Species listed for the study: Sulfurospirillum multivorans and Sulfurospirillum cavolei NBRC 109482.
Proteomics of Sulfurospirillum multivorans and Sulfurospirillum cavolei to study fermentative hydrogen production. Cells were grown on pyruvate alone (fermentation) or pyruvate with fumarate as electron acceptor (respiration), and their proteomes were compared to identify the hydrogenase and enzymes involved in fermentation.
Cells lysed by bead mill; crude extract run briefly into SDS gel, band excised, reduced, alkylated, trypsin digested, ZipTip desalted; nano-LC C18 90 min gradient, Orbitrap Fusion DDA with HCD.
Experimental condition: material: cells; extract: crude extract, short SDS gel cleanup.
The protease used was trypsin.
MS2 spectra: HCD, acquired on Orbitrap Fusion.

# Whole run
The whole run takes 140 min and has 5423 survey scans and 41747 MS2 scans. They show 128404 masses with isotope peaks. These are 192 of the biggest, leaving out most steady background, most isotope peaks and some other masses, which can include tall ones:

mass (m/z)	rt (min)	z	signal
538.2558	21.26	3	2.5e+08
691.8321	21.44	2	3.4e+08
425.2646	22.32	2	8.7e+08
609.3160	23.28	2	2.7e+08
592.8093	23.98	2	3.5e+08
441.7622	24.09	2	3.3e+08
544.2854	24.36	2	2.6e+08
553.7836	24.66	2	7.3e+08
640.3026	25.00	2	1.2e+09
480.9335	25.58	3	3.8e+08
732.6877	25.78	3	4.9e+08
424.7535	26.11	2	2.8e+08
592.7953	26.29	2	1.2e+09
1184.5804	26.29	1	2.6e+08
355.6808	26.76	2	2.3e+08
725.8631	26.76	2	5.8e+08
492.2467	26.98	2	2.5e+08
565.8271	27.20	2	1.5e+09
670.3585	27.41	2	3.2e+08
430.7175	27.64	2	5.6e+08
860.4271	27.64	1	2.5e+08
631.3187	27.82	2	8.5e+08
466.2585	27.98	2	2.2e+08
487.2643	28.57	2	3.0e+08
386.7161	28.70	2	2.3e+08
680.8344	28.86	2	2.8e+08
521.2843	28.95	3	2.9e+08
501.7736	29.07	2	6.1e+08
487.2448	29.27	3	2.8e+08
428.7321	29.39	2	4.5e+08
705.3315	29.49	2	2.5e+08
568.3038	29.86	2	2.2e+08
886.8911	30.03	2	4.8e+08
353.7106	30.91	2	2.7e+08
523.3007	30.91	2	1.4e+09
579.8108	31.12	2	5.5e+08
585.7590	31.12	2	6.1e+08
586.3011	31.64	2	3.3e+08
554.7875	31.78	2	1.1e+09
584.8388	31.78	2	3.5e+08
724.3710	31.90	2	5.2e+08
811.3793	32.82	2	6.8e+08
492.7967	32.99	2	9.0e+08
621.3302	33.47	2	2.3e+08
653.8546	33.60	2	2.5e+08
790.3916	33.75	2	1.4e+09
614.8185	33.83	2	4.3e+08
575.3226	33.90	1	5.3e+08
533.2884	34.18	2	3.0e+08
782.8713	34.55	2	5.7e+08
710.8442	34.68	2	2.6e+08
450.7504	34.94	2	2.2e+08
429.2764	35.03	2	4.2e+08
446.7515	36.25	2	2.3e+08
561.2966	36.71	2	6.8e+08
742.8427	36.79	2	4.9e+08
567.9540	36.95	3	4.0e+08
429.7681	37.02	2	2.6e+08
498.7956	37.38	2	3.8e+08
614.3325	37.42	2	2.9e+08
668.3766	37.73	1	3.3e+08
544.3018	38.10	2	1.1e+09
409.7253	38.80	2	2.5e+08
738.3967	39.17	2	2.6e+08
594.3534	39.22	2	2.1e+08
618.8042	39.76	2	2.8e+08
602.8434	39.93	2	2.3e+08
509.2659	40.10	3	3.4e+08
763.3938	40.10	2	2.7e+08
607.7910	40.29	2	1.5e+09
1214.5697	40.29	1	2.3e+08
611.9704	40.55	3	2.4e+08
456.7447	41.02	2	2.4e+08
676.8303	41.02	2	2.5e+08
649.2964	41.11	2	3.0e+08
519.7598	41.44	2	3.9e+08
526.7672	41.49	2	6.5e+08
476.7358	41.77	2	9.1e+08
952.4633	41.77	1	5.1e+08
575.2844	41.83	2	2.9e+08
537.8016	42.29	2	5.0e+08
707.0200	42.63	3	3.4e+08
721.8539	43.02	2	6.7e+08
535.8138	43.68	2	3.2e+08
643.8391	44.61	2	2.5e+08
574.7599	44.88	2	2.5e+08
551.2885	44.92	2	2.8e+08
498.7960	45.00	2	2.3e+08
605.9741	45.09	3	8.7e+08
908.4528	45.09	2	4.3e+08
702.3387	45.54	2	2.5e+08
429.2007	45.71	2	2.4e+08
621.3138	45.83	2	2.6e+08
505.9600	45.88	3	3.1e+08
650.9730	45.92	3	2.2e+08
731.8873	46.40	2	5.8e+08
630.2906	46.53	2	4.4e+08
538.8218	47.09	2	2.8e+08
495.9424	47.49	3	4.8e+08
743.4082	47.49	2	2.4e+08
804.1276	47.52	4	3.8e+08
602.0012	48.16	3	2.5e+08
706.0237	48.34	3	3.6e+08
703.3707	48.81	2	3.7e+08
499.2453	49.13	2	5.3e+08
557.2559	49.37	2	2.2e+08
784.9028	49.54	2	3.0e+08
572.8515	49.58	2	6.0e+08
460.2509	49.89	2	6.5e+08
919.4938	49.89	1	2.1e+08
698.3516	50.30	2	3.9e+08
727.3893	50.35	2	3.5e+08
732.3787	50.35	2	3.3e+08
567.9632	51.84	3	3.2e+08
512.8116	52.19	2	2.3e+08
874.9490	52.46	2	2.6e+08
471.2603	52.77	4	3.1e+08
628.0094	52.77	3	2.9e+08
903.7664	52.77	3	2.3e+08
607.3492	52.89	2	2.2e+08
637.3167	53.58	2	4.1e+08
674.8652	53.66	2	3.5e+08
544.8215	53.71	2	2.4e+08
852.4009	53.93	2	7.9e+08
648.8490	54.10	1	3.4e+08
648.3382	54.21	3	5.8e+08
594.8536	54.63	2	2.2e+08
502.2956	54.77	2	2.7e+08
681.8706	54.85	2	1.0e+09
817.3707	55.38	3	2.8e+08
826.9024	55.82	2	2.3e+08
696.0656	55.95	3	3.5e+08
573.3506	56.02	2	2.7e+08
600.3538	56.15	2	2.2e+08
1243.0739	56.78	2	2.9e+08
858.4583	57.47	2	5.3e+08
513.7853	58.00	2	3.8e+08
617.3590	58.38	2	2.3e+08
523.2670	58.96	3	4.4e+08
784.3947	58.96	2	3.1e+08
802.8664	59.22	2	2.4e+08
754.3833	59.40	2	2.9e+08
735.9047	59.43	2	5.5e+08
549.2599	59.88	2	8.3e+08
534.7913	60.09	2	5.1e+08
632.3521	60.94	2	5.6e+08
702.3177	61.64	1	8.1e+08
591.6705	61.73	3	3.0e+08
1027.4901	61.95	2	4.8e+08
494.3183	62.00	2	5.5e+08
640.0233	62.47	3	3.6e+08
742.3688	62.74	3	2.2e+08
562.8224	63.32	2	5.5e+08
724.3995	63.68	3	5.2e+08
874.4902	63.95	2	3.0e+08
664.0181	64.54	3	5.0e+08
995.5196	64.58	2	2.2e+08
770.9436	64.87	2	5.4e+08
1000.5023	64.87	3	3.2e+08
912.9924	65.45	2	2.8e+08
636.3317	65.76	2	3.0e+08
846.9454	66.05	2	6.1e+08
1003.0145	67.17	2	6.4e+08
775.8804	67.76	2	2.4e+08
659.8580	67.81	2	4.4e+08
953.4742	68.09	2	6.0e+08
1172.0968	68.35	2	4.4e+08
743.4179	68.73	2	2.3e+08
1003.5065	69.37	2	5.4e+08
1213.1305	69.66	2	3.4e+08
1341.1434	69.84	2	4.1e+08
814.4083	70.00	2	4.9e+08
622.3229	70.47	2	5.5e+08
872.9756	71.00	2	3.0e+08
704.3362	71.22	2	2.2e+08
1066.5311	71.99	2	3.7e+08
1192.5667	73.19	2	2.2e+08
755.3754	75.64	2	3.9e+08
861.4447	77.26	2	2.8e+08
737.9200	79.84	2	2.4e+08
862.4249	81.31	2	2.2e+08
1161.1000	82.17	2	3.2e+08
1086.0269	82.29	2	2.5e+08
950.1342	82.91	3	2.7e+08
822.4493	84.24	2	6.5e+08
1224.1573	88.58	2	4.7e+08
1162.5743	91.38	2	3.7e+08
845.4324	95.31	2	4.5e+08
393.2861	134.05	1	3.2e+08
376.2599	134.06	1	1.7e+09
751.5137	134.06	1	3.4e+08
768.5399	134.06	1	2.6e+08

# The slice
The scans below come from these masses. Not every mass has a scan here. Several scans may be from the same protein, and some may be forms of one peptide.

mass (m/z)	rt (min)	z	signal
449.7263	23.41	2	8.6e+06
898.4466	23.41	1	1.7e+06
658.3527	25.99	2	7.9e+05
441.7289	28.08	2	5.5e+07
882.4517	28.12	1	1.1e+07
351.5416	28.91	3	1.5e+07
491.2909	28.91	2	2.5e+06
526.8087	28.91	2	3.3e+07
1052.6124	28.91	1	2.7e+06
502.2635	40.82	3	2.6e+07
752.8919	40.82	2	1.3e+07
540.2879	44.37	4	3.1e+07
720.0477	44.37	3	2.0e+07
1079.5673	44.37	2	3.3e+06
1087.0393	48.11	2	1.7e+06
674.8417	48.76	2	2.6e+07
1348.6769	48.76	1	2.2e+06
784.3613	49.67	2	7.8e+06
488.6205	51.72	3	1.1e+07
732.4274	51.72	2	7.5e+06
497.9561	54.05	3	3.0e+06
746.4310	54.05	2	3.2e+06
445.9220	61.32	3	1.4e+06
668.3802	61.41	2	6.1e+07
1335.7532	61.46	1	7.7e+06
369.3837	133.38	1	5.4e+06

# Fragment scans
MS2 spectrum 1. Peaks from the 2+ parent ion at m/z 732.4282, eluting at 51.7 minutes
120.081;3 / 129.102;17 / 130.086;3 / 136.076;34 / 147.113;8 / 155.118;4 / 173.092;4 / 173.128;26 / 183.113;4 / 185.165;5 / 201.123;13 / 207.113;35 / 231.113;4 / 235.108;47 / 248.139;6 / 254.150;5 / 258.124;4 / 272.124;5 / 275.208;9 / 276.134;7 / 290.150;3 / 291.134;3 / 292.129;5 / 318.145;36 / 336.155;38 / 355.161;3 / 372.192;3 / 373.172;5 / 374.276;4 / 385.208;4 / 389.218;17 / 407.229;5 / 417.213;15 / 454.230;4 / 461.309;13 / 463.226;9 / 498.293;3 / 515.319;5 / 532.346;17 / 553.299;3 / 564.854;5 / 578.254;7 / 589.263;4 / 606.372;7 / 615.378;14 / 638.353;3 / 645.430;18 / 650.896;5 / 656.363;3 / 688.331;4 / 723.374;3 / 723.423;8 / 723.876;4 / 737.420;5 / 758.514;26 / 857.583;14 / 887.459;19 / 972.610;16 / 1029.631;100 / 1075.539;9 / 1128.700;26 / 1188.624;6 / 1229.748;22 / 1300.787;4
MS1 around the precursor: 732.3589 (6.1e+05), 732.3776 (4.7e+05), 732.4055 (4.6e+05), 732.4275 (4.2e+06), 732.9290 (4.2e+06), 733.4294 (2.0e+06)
Top hit: YATVGDVIIASVKK
Match probability: 99%
Other candidates: none
Protein: Large ribosomal subunit protein uL14 (rplN, A0AA86E0N2)
Peak identities:
120.081;3 (?) / 129.102;17 (y1-H2O) / 130.086;3 (y1-NH3) / 136.076;34 (imm(Y)) / 147.113;8 (y1) / 155.118;4 (?) / 173.092;4 (int AT) / 173.128;26 (int TV-CO) / 183.113;4 (int TV-H2O) / 185.165;5 (?) / 201.123;13 (int TV) / 207.113;35 (a2) / 231.113;4 (?) / 235.108;47 (b2) / 248.139;6 (?) / 254.150;5 (?) / 258.124;4 (?) / 272.124;5 (int VGD) / 275.208;9 (y2) / 276.134;7 (?) / 290.150;3 (?) / 291.134;3 (?) / 292.129;5 (?) / 318.145;36 (b3-H2O) / 336.155;38 (b3) / 355.161;3 (?) / 372.192;3 (?) / 373.172;5 (int TVGD) / 374.276;4 (y3) / 385.208;4 (int GDVI) / 389.218;17 (?) / 407.229;5 (?) / 417.213;15 (b4-H2O) / 454.230;4 (?) / 461.309;13 (y4) / 463.226;9 (?) / 498.293;3 (?) / 515.319;5 (y10++) / 532.346;17 (y5) / 553.299;3 (?) / 564.854;5 (y11++) / 578.254;7 (?) / 589.263;4 (b6-H2O) / 606.372;7 (y12-H2O++) / 615.378;14 (y12++) / 638.353;3 (?) / 645.430;18 (y6) / 650.896;5 (y13++) / 656.363;3 (?) / 688.331;4 (b7-H2O) / 723.374;3 (?) / 723.423;8 (precursor-H2O++) / 723.876;4 (?) / 737.420;5 (?) / 758.514;26 (y7) / 857.583;14 (y8) / 887.459;19 (?) / 972.610;16 (y9) / 1029.631;100 (y10) / 1075.539;9 (?) / 1128.700;26 (y11) / 1188.624;6 (?) / 1229.748;22 (y12) / 1300.787;4 (y13)

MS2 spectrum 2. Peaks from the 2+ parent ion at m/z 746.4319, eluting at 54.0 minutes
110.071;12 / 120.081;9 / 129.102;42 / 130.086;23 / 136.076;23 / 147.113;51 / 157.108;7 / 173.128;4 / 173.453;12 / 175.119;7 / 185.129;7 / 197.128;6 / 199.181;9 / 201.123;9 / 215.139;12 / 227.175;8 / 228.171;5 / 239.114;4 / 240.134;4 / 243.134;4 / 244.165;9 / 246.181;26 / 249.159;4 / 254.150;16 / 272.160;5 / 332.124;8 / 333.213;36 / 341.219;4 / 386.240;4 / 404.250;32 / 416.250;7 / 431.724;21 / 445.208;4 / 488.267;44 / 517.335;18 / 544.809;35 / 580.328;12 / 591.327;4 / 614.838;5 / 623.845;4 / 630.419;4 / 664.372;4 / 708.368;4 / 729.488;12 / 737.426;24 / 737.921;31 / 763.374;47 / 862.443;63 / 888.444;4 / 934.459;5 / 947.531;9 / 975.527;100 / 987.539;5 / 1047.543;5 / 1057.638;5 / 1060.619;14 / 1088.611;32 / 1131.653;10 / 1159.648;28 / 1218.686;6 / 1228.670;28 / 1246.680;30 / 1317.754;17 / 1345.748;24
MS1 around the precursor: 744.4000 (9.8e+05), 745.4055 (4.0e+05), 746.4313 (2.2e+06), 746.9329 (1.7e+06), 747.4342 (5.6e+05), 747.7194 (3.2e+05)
Top hit: RYATVGDVIIASVK
Match probability: 99%
Other candidates: none
Protein: Large ribosomal subunit protein uL14 (rplN, A0AA86E0N2)
Peak identities:
110.071;12 (?) / 120.081;9 (?) / 129.102;42 (y1-H2O) / 130.086;23 (y1-NH3) / 136.076;23 (imm(Y)) / 147.113;51 (y1) / 157.108;7 (?) / 173.128;4 (int TV-CO) / 173.453;12 (?) / 175.119;7 (?) / 185.129;7 (int IA) / 197.128;6 (?) / 199.181;9 (int II-CO) / 201.123;9 (int TV) / 215.139;12 (?) / 227.175;8 (int II) / 228.171;5 (y2-H2O) / 239.114;4 (?) / 240.134;4 (?) / 243.134;4 (?) / 244.165;9 (?) / 246.181;26 (y2) / 249.159;4 (?) / 254.150;16 (int ATV-H2O) / 272.160;5 (int ATV) / 332.124;8 (?) / 333.213;36 (y3) / 341.219;4 (?) / 386.240;4 (y4-H2O) / 404.250;32 (y4) / 416.250;7 (?) / 431.724;21 (b8++) / 445.208;4 (?) / 488.267;44 (b9++) / 517.335;18 (y5) / 544.809;35 (b10++) / 580.328;12 (b11++) / 591.327;4 (b5) / 614.838;5 (b12-H2O++) / 623.845;4 (b12++) / 630.419;4 (y6) / 664.372;4 (b13-H2O++) / 708.368;4 (?) / 729.488;12 (y7) / 737.426;24 (precursor-H2O++) / 737.921;31 (precursor-NH3++) / 763.374;47 (b7) / 862.443;63 (b8) / 888.444;4 (?) / 934.459;5 (?) / 947.531;9 (a9) / 975.527;100 (b9) / 987.539;5 (?) / 1047.543;5 (?) / 1057.638;5 (?) / 1060.619;14 (a10) / 1088.611;32 (b10) / 1131.653;10 (a11) / 1159.648;28 (b11) / 1218.686;6 (a12) / 1228.670;28 (b12-H2O) / 1246.680;30 (b12) / 1317.754;17 (y13-H2O) / 1345.748;24 (b13)

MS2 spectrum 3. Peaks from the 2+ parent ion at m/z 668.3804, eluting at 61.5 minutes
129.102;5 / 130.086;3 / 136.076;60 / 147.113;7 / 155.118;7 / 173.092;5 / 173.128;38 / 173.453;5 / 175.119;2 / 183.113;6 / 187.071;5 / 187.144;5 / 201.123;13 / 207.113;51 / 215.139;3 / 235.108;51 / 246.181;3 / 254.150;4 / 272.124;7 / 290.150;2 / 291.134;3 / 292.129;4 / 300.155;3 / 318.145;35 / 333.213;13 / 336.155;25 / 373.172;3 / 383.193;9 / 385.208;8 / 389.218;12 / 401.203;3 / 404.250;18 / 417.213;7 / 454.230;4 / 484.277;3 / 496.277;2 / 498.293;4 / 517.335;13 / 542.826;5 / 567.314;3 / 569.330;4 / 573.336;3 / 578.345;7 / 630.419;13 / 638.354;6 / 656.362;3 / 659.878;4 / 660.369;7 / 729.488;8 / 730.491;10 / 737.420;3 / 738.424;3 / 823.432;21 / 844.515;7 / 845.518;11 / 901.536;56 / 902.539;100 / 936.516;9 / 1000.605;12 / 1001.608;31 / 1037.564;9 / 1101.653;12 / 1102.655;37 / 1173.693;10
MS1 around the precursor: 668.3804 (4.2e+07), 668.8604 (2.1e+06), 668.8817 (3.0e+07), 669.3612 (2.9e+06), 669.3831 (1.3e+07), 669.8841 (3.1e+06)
Compared with scan 1, the neutral mass is about 128.10 Da lighter. Shared peaks include that scan's b2, b3 and y1. Moved by the same mass: that scan's y3 to 246.18 (y2 here), y4 to 333.21 (y3 here), y5 to 404.25 (y4 here), y6 to 517.34 (y5 here), y7 to 630.42 (y6 here).
Top hit: YATVGDVIIASVK
Match probability: 99%
Other candidates: none
Protein: Large ribosomal subunit protein uL14 (rplN, A0AA86E0N2)
Peak identities:
129.102;5 (y1-H2O) / 130.086;3 (y1-NH3) / 136.076;60 (imm(Y)) / 147.113;7 (y1) / 155.118;7 (?) / 173.092;5 (int AT) / 173.128;38 (int TV-CO) / 173.453;5 (?) / 175.119;2 (?) / 183.113;6 (int TV-H2O) / 187.071;5 (?) / 187.144;5 (?) / 201.123;13 (int TV) / 207.113;51 (a2) / 215.139;3 (?) / 235.108;51 (b2) / 246.181;3 (y2) / 254.150;4 (?) / 272.124;7 (int VGD) / 290.150;2 (?) / 291.134;3 (?) / 292.129;4 (?) / 300.155;3 (?) / 318.145;35 (b3-H2O) / 333.213;13 (y3) / 336.155;25 (b3) / 373.172;3 (int TVGD) / 383.193;9 (?) / 385.208;8 (int GDVI) / 389.218;12 (?) / 401.203;3 (?) / 404.250;18 (y4) / 417.213;7 (b4-H2O) / 454.230;4 (?) / 484.277;3 (?) / 496.277;2 (?) / 498.293;4 (?) / 517.335;13 (y5) / 542.826;5 (?) / 567.314;3 (?) / 569.330;4 (?) / 573.336;3 (?) / 578.345;7 (?) / 630.419;13 (y6) / 638.354;6 (?) / 656.362;3 (?) / 659.878;4 (?) / 660.369;7 (?) / 729.488;8 (y7) / 730.491;10 (?) / 737.420;3 (?) / 738.424;3 (?) / 823.432;21 (?) / 844.515;7 (y8) / 845.518;11 (?) / 901.536;56 (y9) / 902.539;100 (?) / 936.516;9 (?) / 1000.605;12 (y10) / 1001.608;31 (?) / 1037.564;9 (?) / 1101.653;12 (y11) / 1102.655;37 (?) / 1173.693;10 (?)

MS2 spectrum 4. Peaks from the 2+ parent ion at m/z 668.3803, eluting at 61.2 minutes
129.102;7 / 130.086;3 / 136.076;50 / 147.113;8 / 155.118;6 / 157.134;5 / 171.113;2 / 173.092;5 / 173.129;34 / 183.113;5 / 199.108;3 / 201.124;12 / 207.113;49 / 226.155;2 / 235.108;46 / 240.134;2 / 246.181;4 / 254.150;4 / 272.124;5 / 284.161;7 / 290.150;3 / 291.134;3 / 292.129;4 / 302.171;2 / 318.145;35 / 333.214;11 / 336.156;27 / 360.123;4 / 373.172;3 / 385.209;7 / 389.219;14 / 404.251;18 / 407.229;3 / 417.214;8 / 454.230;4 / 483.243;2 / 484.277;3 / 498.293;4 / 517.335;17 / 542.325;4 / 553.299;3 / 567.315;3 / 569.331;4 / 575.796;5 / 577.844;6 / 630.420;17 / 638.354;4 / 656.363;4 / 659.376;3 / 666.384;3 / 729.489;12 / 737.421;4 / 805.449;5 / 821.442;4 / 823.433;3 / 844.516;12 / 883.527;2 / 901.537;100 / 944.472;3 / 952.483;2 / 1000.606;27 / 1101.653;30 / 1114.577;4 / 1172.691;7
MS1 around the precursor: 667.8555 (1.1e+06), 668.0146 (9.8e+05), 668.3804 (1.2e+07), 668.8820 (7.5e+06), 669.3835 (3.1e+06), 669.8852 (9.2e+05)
Same precursor as scan 3 and at about the same time. Shared peaks include scan 3's y4, y5, y6, y7, y8, y9, y10 and y11.
Top hit: YATVGDVIIASVK
Match probability: 99%
Other candidates: none
Protein: Large ribosomal subunit protein uL14 (rplN, A0AA86E0N2)
Peak identities:
129.102;7 (y1-H2O) / 130.086;3 (y1-NH3) / 136.076;50 (imm(Y)) / 147.113;8 (y1) / 155.118;6 (?) / 157.134;5 (?) / 171.113;2 (?) / 173.092;5 (int AT) / 173.129;34 (int TV-CO) / 183.113;5 (int TV-H2O) / 199.108;3 (?) / 201.124;12 (int TV) / 207.113;49 (a2) / 226.155;2 (?) / 235.108;46 (b2) / 240.134;2 (?) / 246.181;4 (y2) / 254.150;4 (?) / 272.124;5 (int VGD) / 284.161;7 (?) / 290.150;3 (?) / 291.134;3 (?) / 292.129;4 (?) / 302.171;2 (?) / 318.145;35 (b3-H2O) / 333.214;11 (y3) / 336.156;27 (b3) / 360.123;4 (?) / 373.172;3 (int TVGD) / 385.209;7 (int GDVI) / 389.219;14 (?) / 404.251;18 (y4) / 407.229;3 (?) / 417.214;8 (b4-H2O) / 454.230;4 (?) / 483.243;2 (?) / 484.277;3 (?) / 498.293;4 (?) / 517.335;17 (y5) / 542.325;4 (y11-H2O++) / 553.299;3 (?) / 567.315;3 (?) / 569.331;4 (?) / 575.796;5 (?) / 577.844;6 (y12-H2O++) / 630.420;17 (y6) / 638.354;4 (?) / 656.363;4 (?) / 659.376;3 (precursor-H2O++) / 666.384;3 (?) / 729.489;12 (y7) / 737.421;4 (?) / 805.449;5 (?) / 821.442;4 (?) / 823.433;3 (?) / 844.516;12 (y8) / 883.527;2 (y9-H2O) / 901.537;100 (y9) / 944.472;3 (?) / 952.483;2 (?) / 1000.606;27 (y10) / 1101.653;30 (y11) / 1114.577;4 (?) / 1172.691;7 (y12)

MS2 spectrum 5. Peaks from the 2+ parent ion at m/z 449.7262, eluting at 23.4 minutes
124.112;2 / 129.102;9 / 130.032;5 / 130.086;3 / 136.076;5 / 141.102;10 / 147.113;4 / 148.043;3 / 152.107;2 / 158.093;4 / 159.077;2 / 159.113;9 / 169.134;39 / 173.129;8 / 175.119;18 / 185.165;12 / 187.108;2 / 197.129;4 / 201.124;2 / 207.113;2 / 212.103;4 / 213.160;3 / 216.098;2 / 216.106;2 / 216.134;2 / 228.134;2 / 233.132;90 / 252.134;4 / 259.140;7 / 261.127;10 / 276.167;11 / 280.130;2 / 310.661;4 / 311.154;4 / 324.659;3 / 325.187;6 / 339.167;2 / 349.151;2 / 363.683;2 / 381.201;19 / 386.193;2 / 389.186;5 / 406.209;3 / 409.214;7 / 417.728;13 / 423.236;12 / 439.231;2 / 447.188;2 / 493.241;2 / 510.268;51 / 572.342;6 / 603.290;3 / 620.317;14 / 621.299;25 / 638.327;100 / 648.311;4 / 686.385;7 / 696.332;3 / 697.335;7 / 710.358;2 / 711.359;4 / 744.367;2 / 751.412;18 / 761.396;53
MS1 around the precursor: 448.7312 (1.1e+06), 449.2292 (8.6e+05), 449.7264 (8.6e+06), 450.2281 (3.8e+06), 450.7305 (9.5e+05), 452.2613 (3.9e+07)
Top hit: M[+15.9949]IQSFTR
Match probability: 99%
Other candidates: none
Protein: Large ribosomal subunit protein uL14 (rplN, A0AA86E0N2)
Peak identities:
124.112;2 (?) / 129.102;9 (?) / 130.032;5 (?) / 130.086;3 (?) / 136.076;5 (?) / 141.102;10 (?) / 147.113;4 (?) / 148.043;3 (?) / 152.107;2 (?) / 158.093;4 (y1-NH3) / 159.077;2 (?) / 159.113;9 (?) / 169.134;39 (?) / 173.129;8 (?) / 175.119;18 (y1) / 185.165;12 (?) / 187.108;2 (?) / 197.129;4 (b2-CH4SO) / 201.124;2 (?) / 207.113;2 (?) / 212.103;4 (?) / 213.160;3 (?) / 216.098;2 (int QS) / 216.106;2 (?) / 216.134;2 (?) / 228.134;2 (?) / 233.132;90 (a2) / 252.134;4 (?) / 259.140;7 (y2-NH3) / 261.127;10 (b2) / 276.167;11 (y2) / 280.130;2 (?) / 310.661;4 (y5-H2O++) / 311.154;4 (y5-NH3++) / 324.659;3 (?) / 325.187;6 (b3-CH4SO) / 339.167;2 (?) / 349.151;2 (?) / 363.683;2 (?) / 381.201;19 (?) / 386.193;2 (?) / 389.186;5 (b3) / 406.209;3 (y3-NH3) / 409.214;7 (?) / 417.728;13 (precursor-CH4SO++) / 423.236;12 (y3) / 439.231;2 (?) / 447.188;2 (?) / 493.241;2 (y4-NH3) / 510.268;51 (y4) / 572.342;6 (?) / 603.290;3 (?) / 620.317;14 (y5-H2O) / 621.299;25 (y5-NH3) / 638.327;100 (y5) / 648.311;4 (?) / 686.385;7 (?) / 696.332;3 (?) / 697.335;7 (?) / 710.358;2 (?) / 711.359;4 (?) / 744.367;2 (?) / 751.412;18 (y6) / 761.396;53 (?)

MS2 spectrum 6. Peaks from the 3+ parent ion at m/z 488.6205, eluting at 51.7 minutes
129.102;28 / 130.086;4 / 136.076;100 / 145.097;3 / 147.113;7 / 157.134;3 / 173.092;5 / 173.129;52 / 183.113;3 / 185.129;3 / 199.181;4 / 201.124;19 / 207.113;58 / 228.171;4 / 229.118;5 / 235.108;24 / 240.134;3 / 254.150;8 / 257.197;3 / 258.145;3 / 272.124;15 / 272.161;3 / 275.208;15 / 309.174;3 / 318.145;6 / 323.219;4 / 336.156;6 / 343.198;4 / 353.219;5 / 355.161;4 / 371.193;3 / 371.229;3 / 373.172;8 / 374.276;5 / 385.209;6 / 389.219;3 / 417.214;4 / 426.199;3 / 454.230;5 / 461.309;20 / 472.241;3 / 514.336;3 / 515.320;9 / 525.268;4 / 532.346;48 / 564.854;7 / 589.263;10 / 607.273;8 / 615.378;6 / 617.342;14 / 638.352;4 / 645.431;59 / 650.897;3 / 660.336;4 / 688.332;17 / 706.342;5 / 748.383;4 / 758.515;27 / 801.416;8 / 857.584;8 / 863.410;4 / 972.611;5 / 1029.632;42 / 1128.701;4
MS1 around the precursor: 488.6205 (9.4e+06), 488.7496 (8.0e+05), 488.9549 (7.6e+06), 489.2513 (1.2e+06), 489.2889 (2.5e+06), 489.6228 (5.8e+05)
Same neutral mass as scan 1, at another charge and at about the same time. Shared peaks include that scan's y8, y9, y10, y10++, y11, y11++, y12++ and y13++.
Top hit: YATVGDVIIASVKK
Match probability: 99%
Other candidates: none
Protein: Large ribosomal subunit protein uL14 (rplN, A0AA86E0N2)
Peak identities:
129.102;28 (y1-H2O) / 130.086;4 (y1-NH3) / 136.076;100 (imm(Y)) / 145.097;3 (int AT-CO) / 147.113;7 (y1) / 157.134;3 (int IA-CO) / 173.092;5 (int AT) / 173.129;52 (int TV-CO) / 183.113;3 (int TV-H2O) / 185.129;3 (int IA) / 199.181;4 (?) / 201.124;19 (int TV) / 207.113;58 (a2) / 228.171;4 (int VK) / 229.118;5 (?) / 235.108;24 (b2) / 240.134;3 (int TVG-H2O) / 254.150;8 (int ATV-H2O) / 257.197;3 (y2-H2O) / 258.145;3 (int TVG) / 272.124;15 (int VGD) / 272.161;3 (int ATV) / 275.208;15 (y2) / 309.174;3 (?) / 318.145;6 (b3-H2O) / 323.219;4 (y6++) / 336.156;6 (b3) / 343.198;4 (?) / 353.219;5 (?) / 355.161;4 (?) / 371.193;3 (int VGDV) / 371.229;3 (int IASV) / 373.172;8 (int TVGD) / 374.276;5 (y3) / 385.209;6 (int GDVI) / 389.219;3 (?) / 417.214;4 (b4-H2O) / 426.199;3 (?) / 454.230;5 (?) / 461.309;20 (y4) / 472.241;3 (?) / 514.336;3 (y5-H2O) / 515.320;9 (y10++) / 525.268;4 (?) / 532.346;48 (y5) / 564.854;7 (y11++) / 589.263;10 (b6-H2O) / 607.273;8 (b6) / 615.378;6 (y12++) / 617.342;14 (?) / 638.352;4 (?) / 645.431;59 (y6) / 650.897;3 (y13++) / 660.336;4 (?) / 688.332;17 (b7-H2O) / 706.342;5 (b7) / 748.383;4 (?) / 758.515;27 (y7) / 801.416;8 (b8-H2O) / 857.584;8 (y8) / 863.410;4 (?) / 972.611;5 (y9) / 1029.632;42 (y10) / 1128.701;4 (y11)

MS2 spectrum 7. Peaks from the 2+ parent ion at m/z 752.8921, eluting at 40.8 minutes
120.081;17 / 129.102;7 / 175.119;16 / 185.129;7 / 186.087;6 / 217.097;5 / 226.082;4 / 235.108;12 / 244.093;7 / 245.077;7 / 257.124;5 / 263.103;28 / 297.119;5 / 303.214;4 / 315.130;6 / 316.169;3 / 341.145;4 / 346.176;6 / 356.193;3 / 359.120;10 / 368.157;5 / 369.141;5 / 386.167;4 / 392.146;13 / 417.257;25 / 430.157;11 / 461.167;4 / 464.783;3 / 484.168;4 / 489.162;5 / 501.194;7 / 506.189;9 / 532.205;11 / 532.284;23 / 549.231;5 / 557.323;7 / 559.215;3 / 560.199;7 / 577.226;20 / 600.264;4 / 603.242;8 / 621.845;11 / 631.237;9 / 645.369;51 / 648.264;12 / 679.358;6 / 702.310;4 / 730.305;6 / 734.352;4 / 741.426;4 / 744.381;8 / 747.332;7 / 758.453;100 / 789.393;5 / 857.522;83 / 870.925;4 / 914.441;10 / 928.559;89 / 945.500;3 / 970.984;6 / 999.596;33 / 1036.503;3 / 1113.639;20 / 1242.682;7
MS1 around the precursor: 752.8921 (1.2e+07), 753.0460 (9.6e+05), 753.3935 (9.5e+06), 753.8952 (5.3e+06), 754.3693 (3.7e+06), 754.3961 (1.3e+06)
Top hit: FDENAAVILDNKR
Match probability: 99%
Other candidates: none
Protein: Large ribosomal subunit protein uL14 (rplN, A0AA86E0N2)
Peak identities:
120.081;17 (imm(F)) / 129.102;7 (?) / 175.119;16 (y1) / 185.129;7 (?) / 186.087;6 (int NA) / 217.097;5 (?) / 226.082;4 (int EN-H2O) / 235.108;12 (a2) / 244.093;7 (int EN) / 245.077;7 (int DE) / 257.124;5 (int NAA) / 263.103;28 (b2) / 297.119;5 (int ENA-H2O) / 303.214;4 (y2) / 315.130;6 (int ENA) / 316.169;3 (?) / 341.145;4 (?) / 346.176;6 (?) / 356.193;3 (int NAAV) / 359.120;10 (int DEN) / 368.157;5 (?) / 369.141;5 (?) / 386.167;4 (int ENAA) / 392.146;13 (b3) / 417.257;25 (y3) / 430.157;11 (int DENA) / 461.167;4 (?) / 464.783;3 (y8++) / 484.168;4 (?) / 489.162;5 (b4-NH3) / 501.194;7 (?) / 506.189;9 (b4) / 532.205;11 (?) / 532.284;23 (y4) / 549.231;5 (a5) / 557.323;7 (y10++) / 559.215;3 (b5-H2O) / 560.199;7 (b5-NH3) / 577.226;20 (b5) / 600.264;4 (?) / 603.242;8 (?) / 621.845;11 (y11++) / 631.237;9 (b6-NH3) / 645.369;51 (y5) / 648.264;12 (b6) / 679.358;6 (y12++) / 702.310;4 (?) / 730.305;6 (b7-NH3) / 734.352;4 (?) / 741.426;4 (y6-NH3) / 744.381;8 (precursor-NH3++) / 747.332;7 (b7) / 758.453;100 (y6) / 789.393;5 (?) / 857.522;83 (y7) / 870.925;4 (?) / 914.441;10 (?) / 928.559;89 (y8) / 945.500;3 (?) / 970.984;6 (?) / 999.596;33 (y9) / 1036.503;3 (?) / 1113.639;20 (y10) / 1242.682;7 (y11)

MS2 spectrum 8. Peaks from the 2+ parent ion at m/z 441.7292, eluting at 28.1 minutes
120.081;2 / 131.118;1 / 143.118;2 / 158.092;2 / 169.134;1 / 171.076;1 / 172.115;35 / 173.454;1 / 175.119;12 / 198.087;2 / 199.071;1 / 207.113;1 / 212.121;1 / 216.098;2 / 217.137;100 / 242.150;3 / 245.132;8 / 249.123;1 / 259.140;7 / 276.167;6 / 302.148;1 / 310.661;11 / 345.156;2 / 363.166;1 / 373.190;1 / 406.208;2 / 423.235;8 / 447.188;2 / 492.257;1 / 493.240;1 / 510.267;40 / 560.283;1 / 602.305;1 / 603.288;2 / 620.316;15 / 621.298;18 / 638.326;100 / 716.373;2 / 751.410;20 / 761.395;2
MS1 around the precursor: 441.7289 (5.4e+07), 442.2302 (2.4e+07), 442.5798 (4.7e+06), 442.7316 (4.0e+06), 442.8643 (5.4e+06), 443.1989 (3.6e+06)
Compared with scan 5, the neutral mass is about 15.99 Da lighter. The peaks in common include scan 5's y1, y2, y3, y4, y5 and y6. Moved by the same mass: scan 5's b2 to 245.13, b3 to 373.19.
Top hit: MIQSFTR
Match probability: 99%
Other candidates: none
Protein: Large ribosomal subunit protein uL14 (rplN, A0AA86E0N2)
Peak identities:
120.081;2 (imm(F)) / 131.118;1 (?) / 143.118;2 (?) / 158.092;2 (y1-NH3) / 169.134;1 (?) / 171.076;1 (?) / 172.115;35 (?) / 173.454;1 (?) / 175.119;12 (y1) / 198.087;2 (int QS-H2O) / 199.071;1 (?) / 207.113;1 (?) / 212.121;1 (?) / 216.098;2 (int QS) / 217.137;100 (a2) / 242.150;3 (int IQ) / 245.132;8 (b2) / 249.123;1 (int FT) / 259.140;7 (y2-NH3) / 276.167;6 (y2) / 302.148;1 (?) / 310.661;11 (y5-H2O++) / 345.156;2 (int QSF-H2O) / 363.166;1 (int QSF) / 373.190;1 (b3) / 406.208;2 (y3-NH3) / 423.235;8 (y3) / 447.188;2 (?) / 492.257;1 (y4-H2O) / 493.240;1 (y4-NH3) / 510.267;40 (y4) / 560.283;1 (?) / 602.305;1 (?) / 603.288;2 (?) / 620.316;15 (y5-H2O) / 621.298;18 (y5-NH3) / 638.326;100 (y5) / 716.373;2 (?) / 751.410;20 (y6) / 761.395;2 (?)

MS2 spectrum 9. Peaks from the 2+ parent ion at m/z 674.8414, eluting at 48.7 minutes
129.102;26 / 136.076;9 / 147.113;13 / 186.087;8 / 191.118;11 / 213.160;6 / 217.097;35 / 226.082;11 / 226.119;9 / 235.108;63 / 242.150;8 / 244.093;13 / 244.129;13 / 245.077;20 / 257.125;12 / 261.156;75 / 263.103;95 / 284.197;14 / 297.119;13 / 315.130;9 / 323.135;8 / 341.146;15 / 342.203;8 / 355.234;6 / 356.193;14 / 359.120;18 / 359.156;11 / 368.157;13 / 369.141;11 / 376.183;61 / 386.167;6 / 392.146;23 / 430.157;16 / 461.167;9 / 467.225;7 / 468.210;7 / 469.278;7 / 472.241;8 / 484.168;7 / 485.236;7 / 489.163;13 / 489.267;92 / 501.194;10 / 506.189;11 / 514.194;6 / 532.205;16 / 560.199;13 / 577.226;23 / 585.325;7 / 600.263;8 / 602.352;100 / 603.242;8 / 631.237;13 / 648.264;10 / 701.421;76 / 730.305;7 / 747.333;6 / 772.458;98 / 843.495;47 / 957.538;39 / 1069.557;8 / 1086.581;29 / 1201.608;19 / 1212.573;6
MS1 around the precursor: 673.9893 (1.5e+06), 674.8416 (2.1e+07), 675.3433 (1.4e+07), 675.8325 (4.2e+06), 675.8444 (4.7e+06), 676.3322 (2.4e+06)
Relative to scan 7, this peptide measures about 156.10 Da lighter. Recurring here: scan 7's b2, b3, b4, b5, b6 and b7. Moved by the same mass: that scan's y2 to 147.11 (y1 here), y3 to 261.16 (y2 here), y4 to 376.18 (y3 here), y5 to 489.27 (y4 here), y6 to 602.35 (y5 here).
Top hit: FDENAAVILDNK
Match probability: 99%
Other candidates: none
Protein: Large ribosomal subunit protein uL14 (rplN, A0AA86E0N2)
Peak identities:
129.102;26 (y1-H2O) / 136.076;9 (?) / 147.113;13 (y1) / 186.087;8 (int NA) / 191.118;11 (?) / 213.160;6 (int VI) / 217.097;35 (?) / 226.082;11 (int EN-H2O) / 226.119;9 (?) / 235.108;63 (a2) / 242.150;8 (int AAV) / 244.093;13 (int EN) / 244.129;13 (y2-NH3) / 245.077;20 (int DE) / 257.125;12 (int NAA) / 261.156;75 (y2) / 263.103;95 (b2) / 284.197;14 (int AVI) / 297.119;13 (int ENA-H2O) / 315.130;9 (int ENA) / 323.135;8 (?) / 341.146;15 (?) / 342.203;8 (int ILD) / 355.234;6 (int AAVI) / 356.193;14 (int NAAV) / 359.120;18 (int DEN) / 359.156;11 (y3-NH3) / 368.157;13 (?) / 369.141;11 (?) / 376.183;61 (y3) / 386.167;6 (int ENAA) / 392.146;23 (b3) / 430.157;16 (int DENA) / 461.167;9 (?) / 467.225;7 (?) / 468.210;7 (?) / 469.278;7 (?) / 472.241;8 (y4-NH3) / 484.168;7 (?) / 485.236;7 (?) / 489.163;13 (b4-NH3) / 489.267;92 (y4) / 501.194;10 (?) / 506.189;11 (b4) / 514.194;6 (?) / 532.205;16 (?) / 560.199;13 (b5-NH3) / 577.226;23 (b5) / 585.325;7 (y5-NH3) / 600.263;8 (?) / 602.352;100 (y5) / 603.242;8 (?) / 631.237;13 (b6-NH3) / 648.264;10 (b6) / 701.421;76 (y6) / 730.305;7 (b7-NH3) / 747.333;6 (b7) / 772.458;98 (y7) / 843.495;47 (y8) / 957.538;39 (y9) / 1069.557;8 (y10-NH3) / 1086.581;29 (y10) / 1201.608;19 (y11) / 1212.573;6 (?)

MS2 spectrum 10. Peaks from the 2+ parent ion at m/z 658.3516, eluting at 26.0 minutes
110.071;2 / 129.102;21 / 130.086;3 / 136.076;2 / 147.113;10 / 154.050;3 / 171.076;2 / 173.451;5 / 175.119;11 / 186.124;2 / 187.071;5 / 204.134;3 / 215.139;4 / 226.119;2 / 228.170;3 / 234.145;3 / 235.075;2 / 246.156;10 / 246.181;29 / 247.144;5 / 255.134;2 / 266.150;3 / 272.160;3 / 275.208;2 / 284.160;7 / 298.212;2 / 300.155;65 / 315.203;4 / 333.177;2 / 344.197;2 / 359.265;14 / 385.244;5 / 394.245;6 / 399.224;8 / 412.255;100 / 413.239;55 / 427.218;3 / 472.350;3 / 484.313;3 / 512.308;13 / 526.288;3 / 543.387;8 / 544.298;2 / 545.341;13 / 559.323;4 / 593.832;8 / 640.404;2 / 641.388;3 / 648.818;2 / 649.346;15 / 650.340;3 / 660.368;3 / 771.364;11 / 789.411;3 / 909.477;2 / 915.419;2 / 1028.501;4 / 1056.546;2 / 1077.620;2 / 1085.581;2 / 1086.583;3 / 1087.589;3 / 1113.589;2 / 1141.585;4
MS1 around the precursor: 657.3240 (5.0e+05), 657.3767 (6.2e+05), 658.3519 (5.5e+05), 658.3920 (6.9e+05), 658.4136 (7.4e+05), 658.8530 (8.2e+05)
Top hit: EIQREN[+0.9840]GSLIR
Match probability: 90%
Other candidates: none
Protein: Large ribosomal subunit protein uL14 (rplN, A0AA86E0N2)
Peak identities:
110.071;2 (?) / 129.102;21 (?) / 130.086;3 (?) / 136.076;2 (?) / 147.113;10 (?) / 154.050;3 (?) / 171.076;2 (?) / 173.451;5 (?) / 175.119;11 (y1) / 186.124;2 (?) / 187.071;5 (?) / 204.134;3 (?) / 215.139;4 (a2) / 226.119;2 (?) / 228.170;3 (?) / 234.145;3 (?) / 235.075;2 (?) / 246.156;10 (?) / 246.181;29 (?) / 247.144;5 (?) / 255.134;2 (?) / 266.150;3 (?) / 272.160;3 (?) / 275.208;2 (?) / 284.160;7 (?) / 298.212;2 (?) / 300.155;65 (?) / 315.203;4 (?) / 333.177;2 (?) / 344.197;2 (?) / 359.265;14 (?) / 385.244;5 (?) / 394.245;6 (?) / 399.224;8 (?) / 412.255;100 (?) / 413.239;55 (?) / 427.218;3 (?) / 472.350;3 (?) / 484.313;3 (?) / 512.308;13 (?) / 526.288;3 (?) / 543.387;8 (?) / 544.298;2 (?) / 545.341;13 (y5) / 559.323;4 (?) / 593.832;8 (y10++) / 640.404;2 (?) / 641.388;3 (?) / 648.818;2 (?) / 649.346;15 (precursor-H2O++) / 650.340;3 (?) / 660.368;3 (y6) / 771.364;11 (b6) / 789.411;3 (y7) / 909.477;2 (?) / 915.419;2 (b8) / 1028.501;4 (b9) / 1056.546;2 (y9-NH3) / 1077.620;2 (?) / 1085.581;2 (?) / 1086.583;3 (?) / 1087.589;3 (?) / 1113.589;2 (a10) / 1141.585;4 (b10)

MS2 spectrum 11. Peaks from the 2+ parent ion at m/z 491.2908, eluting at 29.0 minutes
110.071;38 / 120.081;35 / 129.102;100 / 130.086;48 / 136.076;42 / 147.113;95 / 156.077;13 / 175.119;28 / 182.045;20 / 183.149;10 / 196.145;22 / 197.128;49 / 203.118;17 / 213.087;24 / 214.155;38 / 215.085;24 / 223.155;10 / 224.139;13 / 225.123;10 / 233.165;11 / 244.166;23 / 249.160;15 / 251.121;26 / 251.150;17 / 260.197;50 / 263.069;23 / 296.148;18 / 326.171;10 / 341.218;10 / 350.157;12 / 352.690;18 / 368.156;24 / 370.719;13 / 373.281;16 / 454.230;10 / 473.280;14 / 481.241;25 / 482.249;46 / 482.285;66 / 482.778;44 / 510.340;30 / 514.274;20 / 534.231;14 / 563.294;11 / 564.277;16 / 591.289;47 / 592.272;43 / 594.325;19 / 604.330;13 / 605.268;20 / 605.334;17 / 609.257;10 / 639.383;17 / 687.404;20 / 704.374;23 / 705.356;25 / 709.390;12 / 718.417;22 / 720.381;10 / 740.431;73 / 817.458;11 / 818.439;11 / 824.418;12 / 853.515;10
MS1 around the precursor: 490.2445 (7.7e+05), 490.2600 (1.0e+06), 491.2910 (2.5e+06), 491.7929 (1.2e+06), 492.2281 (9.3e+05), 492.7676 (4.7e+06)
Top hit: QLTEHILK
Match probability: 99%
Other candidates: none
Protein: ATP synthase subunit delta (atpH, A0AA86ALX9)
Peak identities:
110.071;38 (imm(H)) / 120.081;35 (?) / 129.102;100 (y1-H2O) / 130.086;48 (y1-NH3) / 136.076;42 (?) / 147.113;95 (y1) / 156.077;13 (?) / 175.119;28 (?) / 182.045;20 (?) / 183.149;10 (?) / 196.145;22 (?) / 197.128;49 (?) / 203.118;17 (?) / 213.087;24 (?) / 214.155;38 (a2) / 215.085;24 (?) / 223.155;10 (int HI-CO) / 224.139;13 (b2-H2O) / 225.123;10 (b2-NH3) / 233.165;11 (?) / 244.166;23 (?) / 249.160;15 (?) / 251.121;26 (?) / 251.150;17 (int HI) / 260.197;50 (y2) / 263.069;23 (?) / 296.148;18 (b5-H2O++) / 326.171;10 (b3-NH3) / 341.218;10 (?) / 350.157;12 (?) / 352.690;18 (b6-H2O++) / 368.156;24 (int TEH) / 370.719;13 (y6++) / 373.281;16 (y3) / 454.230;10 (b4-H2O) / 473.280;14 (?) / 481.241;25 (int LTEH) / 482.249;46 (?) / 482.285;66 (precursor-H2O++) / 482.778;44 (precursor-NH3++) / 510.340;30 (y4) / 514.274;20 (?) / 534.231;14 (?) / 563.294;11 (?) / 564.277;16 (?) / 591.289;47 (b5-H2O) / 592.272;43 (b5-NH3) / 594.325;19 (?) / 604.330;13 (?) / 605.268;20 (?) / 605.334;17 (?) / 609.257;10 (?) / 639.383;17 (y5) / 687.404;20 (?) / 704.374;23 (b6-H2O) / 705.356;25 (b6-NH3) / 709.390;12 (?) / 718.417;22 (?) / 720.381;10 (?) / 740.431;73 (y6) / 817.458;11 (b7-H2O) / 818.439;11 (b7-NH3) / 824.418;12 (?) / 853.515;10 (y7)

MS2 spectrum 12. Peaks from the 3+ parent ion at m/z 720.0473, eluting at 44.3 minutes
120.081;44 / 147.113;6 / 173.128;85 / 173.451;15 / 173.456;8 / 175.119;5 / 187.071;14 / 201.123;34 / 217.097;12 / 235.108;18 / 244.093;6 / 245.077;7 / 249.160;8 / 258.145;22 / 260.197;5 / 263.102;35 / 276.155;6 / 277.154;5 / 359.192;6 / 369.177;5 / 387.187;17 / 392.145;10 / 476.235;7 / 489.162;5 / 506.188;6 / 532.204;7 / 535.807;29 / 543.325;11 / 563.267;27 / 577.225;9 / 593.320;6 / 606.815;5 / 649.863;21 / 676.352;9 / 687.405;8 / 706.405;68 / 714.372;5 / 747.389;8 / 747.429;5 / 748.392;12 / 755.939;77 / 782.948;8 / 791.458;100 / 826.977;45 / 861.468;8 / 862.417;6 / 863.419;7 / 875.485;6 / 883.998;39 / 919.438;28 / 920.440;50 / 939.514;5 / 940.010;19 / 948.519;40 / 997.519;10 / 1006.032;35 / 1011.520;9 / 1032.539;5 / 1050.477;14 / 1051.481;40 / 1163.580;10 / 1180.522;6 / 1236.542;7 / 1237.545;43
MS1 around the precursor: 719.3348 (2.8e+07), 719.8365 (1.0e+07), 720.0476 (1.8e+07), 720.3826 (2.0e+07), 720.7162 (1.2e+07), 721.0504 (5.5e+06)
Compared with scan 7, this peptide measures about 653.35 Da heavier. Recurring here: scan 7's b2, b3, b4, b5 and y1. Moved by the same mass, divided by the ion's charge: that scan's y8++ to 791.46 (y14++ here), y10++ to 884.00 (y16++ here), y11++ to 948.52 (y17++ here), y12++ to 1006.03 (y18++ here).
Top hit: FDENAAVILDNKREPIGTR
Match probability: 99%
Other candidates: none
Protein: Large ribosomal subunit protein uL14 (rplN, A0AA86E0N2)
Peak identities:
120.081;44 (imm(F)) / 147.113;6 (?) / 173.128;85 (?) / 173.451;15 (?) / 173.456;8 (?) / 175.119;5 (y1) / 187.071;14 (?) / 201.123;34 (?) / 217.097;12 (?) / 235.108;18 (a2) / 244.093;6 (int EN) / 245.077;7 (int DE) / 249.160;8 (?) / 258.145;22 (?) / 260.197;5 (?) / 263.102;35 (b2) / 276.155;6 (?) / 277.154;5 (?) / 359.192;6 (?) / 369.177;5 (?) / 387.187;17 (?) / 392.145;10 (b3) / 476.235;7 (?) / 489.162;5 (b4-NH3) / 506.188;6 (b4) / 532.204;7 (?) / 535.807;29 (y9++) / 543.325;11 (y5) / 563.267;27 (?) / 577.225;9 (b5) / 593.320;6 (y10++) / 606.815;5 (?) / 649.863;21 (y11++) / 676.352;9 (?) / 687.405;8 (?) / 706.405;68 (y12++) / 714.372;5 (precursor-NH3+++) / 747.389;8 (?) / 747.429;5 (y13-NH3++) / 748.392;12 (?) / 755.939;77 (y13++) / 782.948;8 (y14-NH3++) / 791.458;100 (y14++) / 826.977;45 (y15++) / 861.468;8 (?) / 862.417;6 (?) / 863.419;7 (?) / 875.485;6 (y16-NH3++) / 883.998;39 (y16++) / 919.438;28 (?) / 920.440;50 (?) / 939.514;5 (y17-H2O++) / 940.010;19 (y17-NH3++) / 948.519;40 (y17++) / 997.519;10 (y18-NH3++) / 1006.032;35 (y18++) / 1011.520;9 (?) / 1032.539;5 (?) / 1050.477;14 (?) / 1051.481;40 (?) / 1163.580;10 (?) / 1180.522;6 (?) / 1236.542;7 (?) / 1237.545;43 (?)
Looks chimeric with: SLGEMGDAISAEEK (2+), giving y1 147.11, b2 201.12, b3 258.15, y2 276.16, b4 387.19, y4 476.24, y5 563.27, y6 676.35, y7 747.39, y8 862.42, y9 919.44, y10 1050.48, y12 1236.54

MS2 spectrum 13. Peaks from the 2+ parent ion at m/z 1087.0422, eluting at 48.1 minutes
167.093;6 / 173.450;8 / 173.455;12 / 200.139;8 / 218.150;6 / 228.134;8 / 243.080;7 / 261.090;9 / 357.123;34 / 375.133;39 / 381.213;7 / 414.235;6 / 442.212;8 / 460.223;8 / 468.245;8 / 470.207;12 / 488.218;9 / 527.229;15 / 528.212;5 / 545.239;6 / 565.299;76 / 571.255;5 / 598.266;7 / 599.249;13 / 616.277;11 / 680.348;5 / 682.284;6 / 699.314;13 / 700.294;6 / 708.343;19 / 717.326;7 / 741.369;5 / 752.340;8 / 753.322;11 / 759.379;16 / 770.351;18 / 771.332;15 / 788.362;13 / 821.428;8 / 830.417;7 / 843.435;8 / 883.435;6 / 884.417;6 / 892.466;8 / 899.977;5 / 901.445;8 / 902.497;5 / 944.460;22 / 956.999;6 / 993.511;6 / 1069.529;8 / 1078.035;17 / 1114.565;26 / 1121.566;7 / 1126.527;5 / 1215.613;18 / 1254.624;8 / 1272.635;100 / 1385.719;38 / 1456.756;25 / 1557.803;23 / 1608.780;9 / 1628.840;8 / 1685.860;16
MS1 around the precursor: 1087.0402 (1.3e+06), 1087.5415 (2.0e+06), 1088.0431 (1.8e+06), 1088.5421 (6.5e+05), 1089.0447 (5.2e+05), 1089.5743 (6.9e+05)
Top hit: unknown

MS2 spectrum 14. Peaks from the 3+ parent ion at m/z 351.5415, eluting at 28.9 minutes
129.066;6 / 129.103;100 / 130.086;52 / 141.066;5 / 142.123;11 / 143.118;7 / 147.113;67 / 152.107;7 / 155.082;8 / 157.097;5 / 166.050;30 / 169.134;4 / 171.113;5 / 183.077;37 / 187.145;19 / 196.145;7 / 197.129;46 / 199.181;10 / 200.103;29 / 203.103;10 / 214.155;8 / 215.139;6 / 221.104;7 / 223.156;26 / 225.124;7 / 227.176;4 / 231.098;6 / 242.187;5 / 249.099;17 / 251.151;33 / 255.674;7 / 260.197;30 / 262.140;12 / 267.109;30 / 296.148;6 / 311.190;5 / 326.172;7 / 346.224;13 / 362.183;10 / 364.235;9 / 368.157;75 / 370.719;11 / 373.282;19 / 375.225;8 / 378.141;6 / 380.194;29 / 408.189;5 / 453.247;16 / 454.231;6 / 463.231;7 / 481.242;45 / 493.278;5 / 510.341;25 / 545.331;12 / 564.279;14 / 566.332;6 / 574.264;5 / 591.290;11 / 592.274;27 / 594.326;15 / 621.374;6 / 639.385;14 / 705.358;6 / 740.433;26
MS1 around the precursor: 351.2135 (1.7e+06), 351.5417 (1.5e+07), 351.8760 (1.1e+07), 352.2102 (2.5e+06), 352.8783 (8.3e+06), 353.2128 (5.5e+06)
Against scan 11, this peptide measures about 71.04 Da heavier. The two peak together, so the shorter may have broken off the longer in the ion source. Shared peaks include scan 11's y1, y2, y3, y4, y5, y6 and y6++.
Top hit: AQLTEHILK
Match probability: 99%
Other candidates: none
Protein: ATP synthase subunit delta (atpH, A0AA86ALX9)
Peak identities:
129.066;6 (?) / 129.103;100 (y1-H2O) / 130.086;52 (y1-NH3) / 141.066;5 (?) / 142.123;11 (?) / 143.118;7 (?) / 147.113;67 (y1) / 152.107;7 (?) / 155.082;8 (?) / 157.097;5 (?) / 166.050;30 (?) / 169.134;4 (?) / 171.113;5 (?) / 183.077;37 (b2-NH3) / 187.145;19 (y3++) / 196.145;7 (?) / 197.129;46 (?) / 199.181;10 (?) / 200.103;29 (b2) / 203.103;10 (?) / 214.155;8 (?) / 215.139;6 (?) / 221.104;7 (?) / 223.156;26 (?) / 225.124;7 (?) / 227.176;4 (?) / 231.098;6 (?) / 242.187;5 (y2-H2O) / 249.099;17 (?) / 251.151;33 (?) / 255.674;7 (y4++) / 260.197;30 (y2) / 262.140;12 (?) / 267.109;30 (?) / 296.148;6 (?) / 311.190;5 (y5-H2O++) / 326.172;7 (?) / 346.224;13 (?) / 362.183;10 (int EHI-H2O) / 364.235;9 (int HIL) / 368.157;75 (int TEH) / 370.719;11 (y6++) / 373.282;19 (y3) / 375.225;8 (?) / 378.141;6 (?) / 380.194;29 (int EHI) / 408.189;5 (?) / 453.247;16 (?) / 454.231;6 (?) / 463.231;7 (?) / 481.242;45 (int LTEH) / 493.278;5 (int EHIL) / 510.341;25 (y4) / 545.331;12 (?) / 564.279;14 (?) / 566.332;6 (?) / 574.264;5 (?) / 591.290;11 (?) / 592.274;27 (?) / 594.326;15 (?) / 621.374;6 (y5-H2O) / 639.385;14 (y5) / 705.358;6 (?) / 740.433;26 (y6)

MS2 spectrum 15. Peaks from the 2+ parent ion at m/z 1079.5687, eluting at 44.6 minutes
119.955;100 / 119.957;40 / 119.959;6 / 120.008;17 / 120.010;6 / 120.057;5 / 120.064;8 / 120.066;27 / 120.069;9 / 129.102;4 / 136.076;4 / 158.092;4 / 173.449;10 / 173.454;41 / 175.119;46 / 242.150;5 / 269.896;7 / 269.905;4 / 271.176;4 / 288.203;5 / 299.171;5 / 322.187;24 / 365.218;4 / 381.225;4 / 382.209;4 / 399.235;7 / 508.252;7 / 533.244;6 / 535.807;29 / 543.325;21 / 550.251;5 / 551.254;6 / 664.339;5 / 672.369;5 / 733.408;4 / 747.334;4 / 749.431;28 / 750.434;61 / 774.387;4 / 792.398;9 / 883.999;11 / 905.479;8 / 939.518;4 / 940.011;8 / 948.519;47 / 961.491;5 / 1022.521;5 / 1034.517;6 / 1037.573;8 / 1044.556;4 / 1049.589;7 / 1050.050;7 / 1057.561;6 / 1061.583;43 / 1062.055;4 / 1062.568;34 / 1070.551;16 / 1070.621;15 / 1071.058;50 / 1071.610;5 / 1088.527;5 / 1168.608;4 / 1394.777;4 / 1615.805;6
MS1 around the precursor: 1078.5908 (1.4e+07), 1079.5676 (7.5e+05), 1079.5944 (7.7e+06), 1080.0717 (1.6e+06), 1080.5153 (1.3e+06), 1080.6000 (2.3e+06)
Same neutral mass as scan 12, at another charge and at about the same time. Shared peaks include scan 12's y1, y5, y9++, y16++ and y17++.
Top hit: FDENAAVILDNKREPIGTR
Match probability: 90%
Other candidates: none
Protein: Large ribosomal subunit protein uL14 (rplN, A0AA86E0N2)
Peak identities:
119.955;100 (?) / 119.957;40 (?) / 119.959;6 (?) / 120.008;17 (?) / 120.010;6 (?) / 120.057;5 (?) / 120.064;8 (?) / 120.066;27 (?) / 120.069;9 (?) / 129.102;4 (?) / 136.076;4 (?) / 158.092;4 (y1-NH3) / 173.449;10 (?) / 173.454;41 (?) / 175.119;46 (y1) / 242.150;5 (int AAV) / 269.896;7 (?) / 269.905;4 (?) / 271.176;4 (?) / 288.203;5 (?) / 299.171;5 (?) / 322.187;24 (?) / 365.218;4 (?) / 381.225;4 (?) / 382.209;4 (?) / 399.235;7 (?) / 508.252;7 (?) / 533.244;6 (?) / 535.807;29 (y9++) / 543.325;21 (y5) / 550.251;5 (?) / 551.254;6 (?) / 664.339;5 (?) / 672.369;5 (y6) / 733.408;4 (?) / 747.334;4 (b7) / 749.431;28 (?) / 750.434;61 (?) / 774.387;4 (?) / 792.398;9 (?) / 883.999;11 (y16++) / 905.479;8 (?) / 939.518;4 (?) / 940.011;8 (y17-NH3++) / 948.519;47 (y17++) / 961.491;5 (?) / 1022.521;5 (?) / 1034.517;6 (?) / 1037.573;8 (?) / 1044.556;4 (?) / 1049.589;7 (?) / 1050.050;7 (?) / 1057.561;6 (?) / 1061.583;43 (?) / 1062.055;4 (?) / 1062.568;34 (?) / 1070.551;16 (?) / 1070.621;15 (?) / 1071.058;50 (precursor-NH3++) / 1071.610;5 (?) / 1088.527;5 (b10) / 1168.608;4 (y10-NH3) / 1394.777;4 (y12-NH3) / 1615.805;6 (b14)

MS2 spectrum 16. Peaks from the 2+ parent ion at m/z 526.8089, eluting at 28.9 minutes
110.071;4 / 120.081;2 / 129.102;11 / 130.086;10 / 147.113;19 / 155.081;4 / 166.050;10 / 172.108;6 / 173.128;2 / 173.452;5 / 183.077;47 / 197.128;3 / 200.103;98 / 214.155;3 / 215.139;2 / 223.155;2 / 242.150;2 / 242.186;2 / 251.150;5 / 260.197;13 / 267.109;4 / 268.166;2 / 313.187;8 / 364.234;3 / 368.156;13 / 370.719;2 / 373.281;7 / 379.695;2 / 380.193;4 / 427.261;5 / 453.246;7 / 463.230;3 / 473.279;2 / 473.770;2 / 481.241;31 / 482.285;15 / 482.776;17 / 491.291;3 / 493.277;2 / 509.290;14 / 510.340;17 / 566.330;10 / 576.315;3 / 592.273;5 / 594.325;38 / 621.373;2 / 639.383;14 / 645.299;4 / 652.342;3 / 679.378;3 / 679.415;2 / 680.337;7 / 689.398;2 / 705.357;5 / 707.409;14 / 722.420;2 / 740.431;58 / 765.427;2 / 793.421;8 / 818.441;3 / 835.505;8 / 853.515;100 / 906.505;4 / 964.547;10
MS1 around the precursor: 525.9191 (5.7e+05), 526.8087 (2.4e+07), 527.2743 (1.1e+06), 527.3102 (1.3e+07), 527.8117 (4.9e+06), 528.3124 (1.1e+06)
The same neutral mass as scan 14, in a different charge state and at about the same time. The peaks in common include that scan's b2, y1, y2, y3, y4, y5, y6 and y6++.
Top hit: AQLTEHILK
Match probability: 99%
Other candidates: none
Protein: ATP synthase subunit delta (atpH, A0AA86ALX9)
Peak identities:
110.071;4 (imm(H)) / 120.081;2 (?) / 129.102;11 (y1-H2O) / 130.086;10 (y1-NH3) / 147.113;19 (y1) / 155.081;4 (?) / 166.050;10 (?) / 172.108;6 (a2) / 173.128;2 (?) / 173.452;5 (?) / 183.077;47 (b2-NH3) / 197.128;3 (int LT-H2O) / 200.103;98 (b2) / 214.155;3 (int QL-CO) / 215.139;2 (int LT) / 223.155;2 (int HI-CO) / 242.150;2 (int QL) / 242.186;2 (y2-H2O) / 251.150;5 (int HI) / 260.197;13 (y2) / 267.109;4 (int EH) / 268.166;2 (?) / 313.187;8 (b3) / 364.234;3 (int HIL) / 368.156;13 (int TEH) / 370.719;2 (y6++) / 373.281;7 (y3) / 379.695;2 (?) / 380.193;4 (int EHI) / 427.261;5 (y7++) / 453.246;7 (?) / 463.230;3 (?) / 473.279;2 (?) / 473.770;2 (?) / 481.241;31 (int LTEH) / 482.285;15 (y8-H2O++) / 482.776;17 (y8-NH3++) / 491.291;3 (y8++) / 493.277;2 (int EHIL) / 509.290;14 (?) / 510.340;17 (y4) / 566.330;10 (?) / 576.315;3 (?) / 592.273;5 (?) / 594.325;38 (?) / 621.373;2 (y5-H2O) / 639.383;14 (y5) / 645.299;4 (?) / 652.342;3 (a6) / 679.378;3 (?) / 679.415;2 (?) / 680.337;7 (b6) / 689.398;2 (?) / 705.357;5 (?) / 707.409;14 (?) / 722.420;2 (y6-H2O) / 740.431;58 (y6) / 765.427;2 (a7) / 793.421;8 (b7) / 818.441;3 (?) / 835.505;8 (y7-H2O) / 853.515;100 (y7) / 906.505;4 (b8) / 964.547;10 (y8-NH3)

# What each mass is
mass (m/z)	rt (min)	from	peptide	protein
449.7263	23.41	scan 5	M[+15.9949]IQSFTR	rplN
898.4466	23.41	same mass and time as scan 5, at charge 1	M[+15.9949]IQSFTR	rplN
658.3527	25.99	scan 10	EIQREN[+0.9840]GSLIR	rplN
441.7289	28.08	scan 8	MIQSFTR	rplN
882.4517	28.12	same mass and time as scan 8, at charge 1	MIQSFTR	rplN
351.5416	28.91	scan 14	AQLTEHILK	atpH
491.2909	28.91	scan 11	QLTEHILK	atpH
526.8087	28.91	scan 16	AQLTEHILK	atpH
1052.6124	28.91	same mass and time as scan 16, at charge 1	AQLTEHILK	atpH
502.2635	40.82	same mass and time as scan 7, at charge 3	FDENAAVILDNKR	rplN
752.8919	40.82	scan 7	FDENAAVILDNKR	rplN
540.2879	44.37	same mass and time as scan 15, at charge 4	FDENAAVILDNKREPIGTR	rplN
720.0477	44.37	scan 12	FDENAAVILDNKREPIGTR	rplN
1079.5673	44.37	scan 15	FDENAAVILDNKREPIGTR	rplN
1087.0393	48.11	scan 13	no label	-
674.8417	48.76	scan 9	FDENAAVILDNK	rplN
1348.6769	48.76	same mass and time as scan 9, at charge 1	FDENAAVILDNK	rplN
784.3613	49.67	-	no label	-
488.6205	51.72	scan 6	YATVGDVIIASVKK	rplN
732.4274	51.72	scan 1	YATVGDVIIASVKK	rplN
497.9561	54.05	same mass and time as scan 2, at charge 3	RYATVGDVIIASVK	rplN
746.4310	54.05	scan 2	RYATVGDVIIASVK	rplN
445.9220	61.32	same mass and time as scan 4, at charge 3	YATVGDVIIASVK	rplN
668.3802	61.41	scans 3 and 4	YATVGDVIIASVK	rplN
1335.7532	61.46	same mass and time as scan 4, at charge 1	YATVGDVIIASVK	rplN
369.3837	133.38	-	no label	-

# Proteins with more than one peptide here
- Scans 1, 2, 3, 4, 5, 6, 7, 8, 9, 10, 12 and 15: 8 peptides of Large ribosomal subunit protein uL14 (rplN, A0AA86E0N2). These scans cover residues 1-7, 31-45 and 68-97 of its 122 residues.
- Scans 11, 14 and 16: 2 peptides of ATP synthase subunit delta (atpH, A0AA86ALX9). These scans cover residues 166-174 of its 176 residues.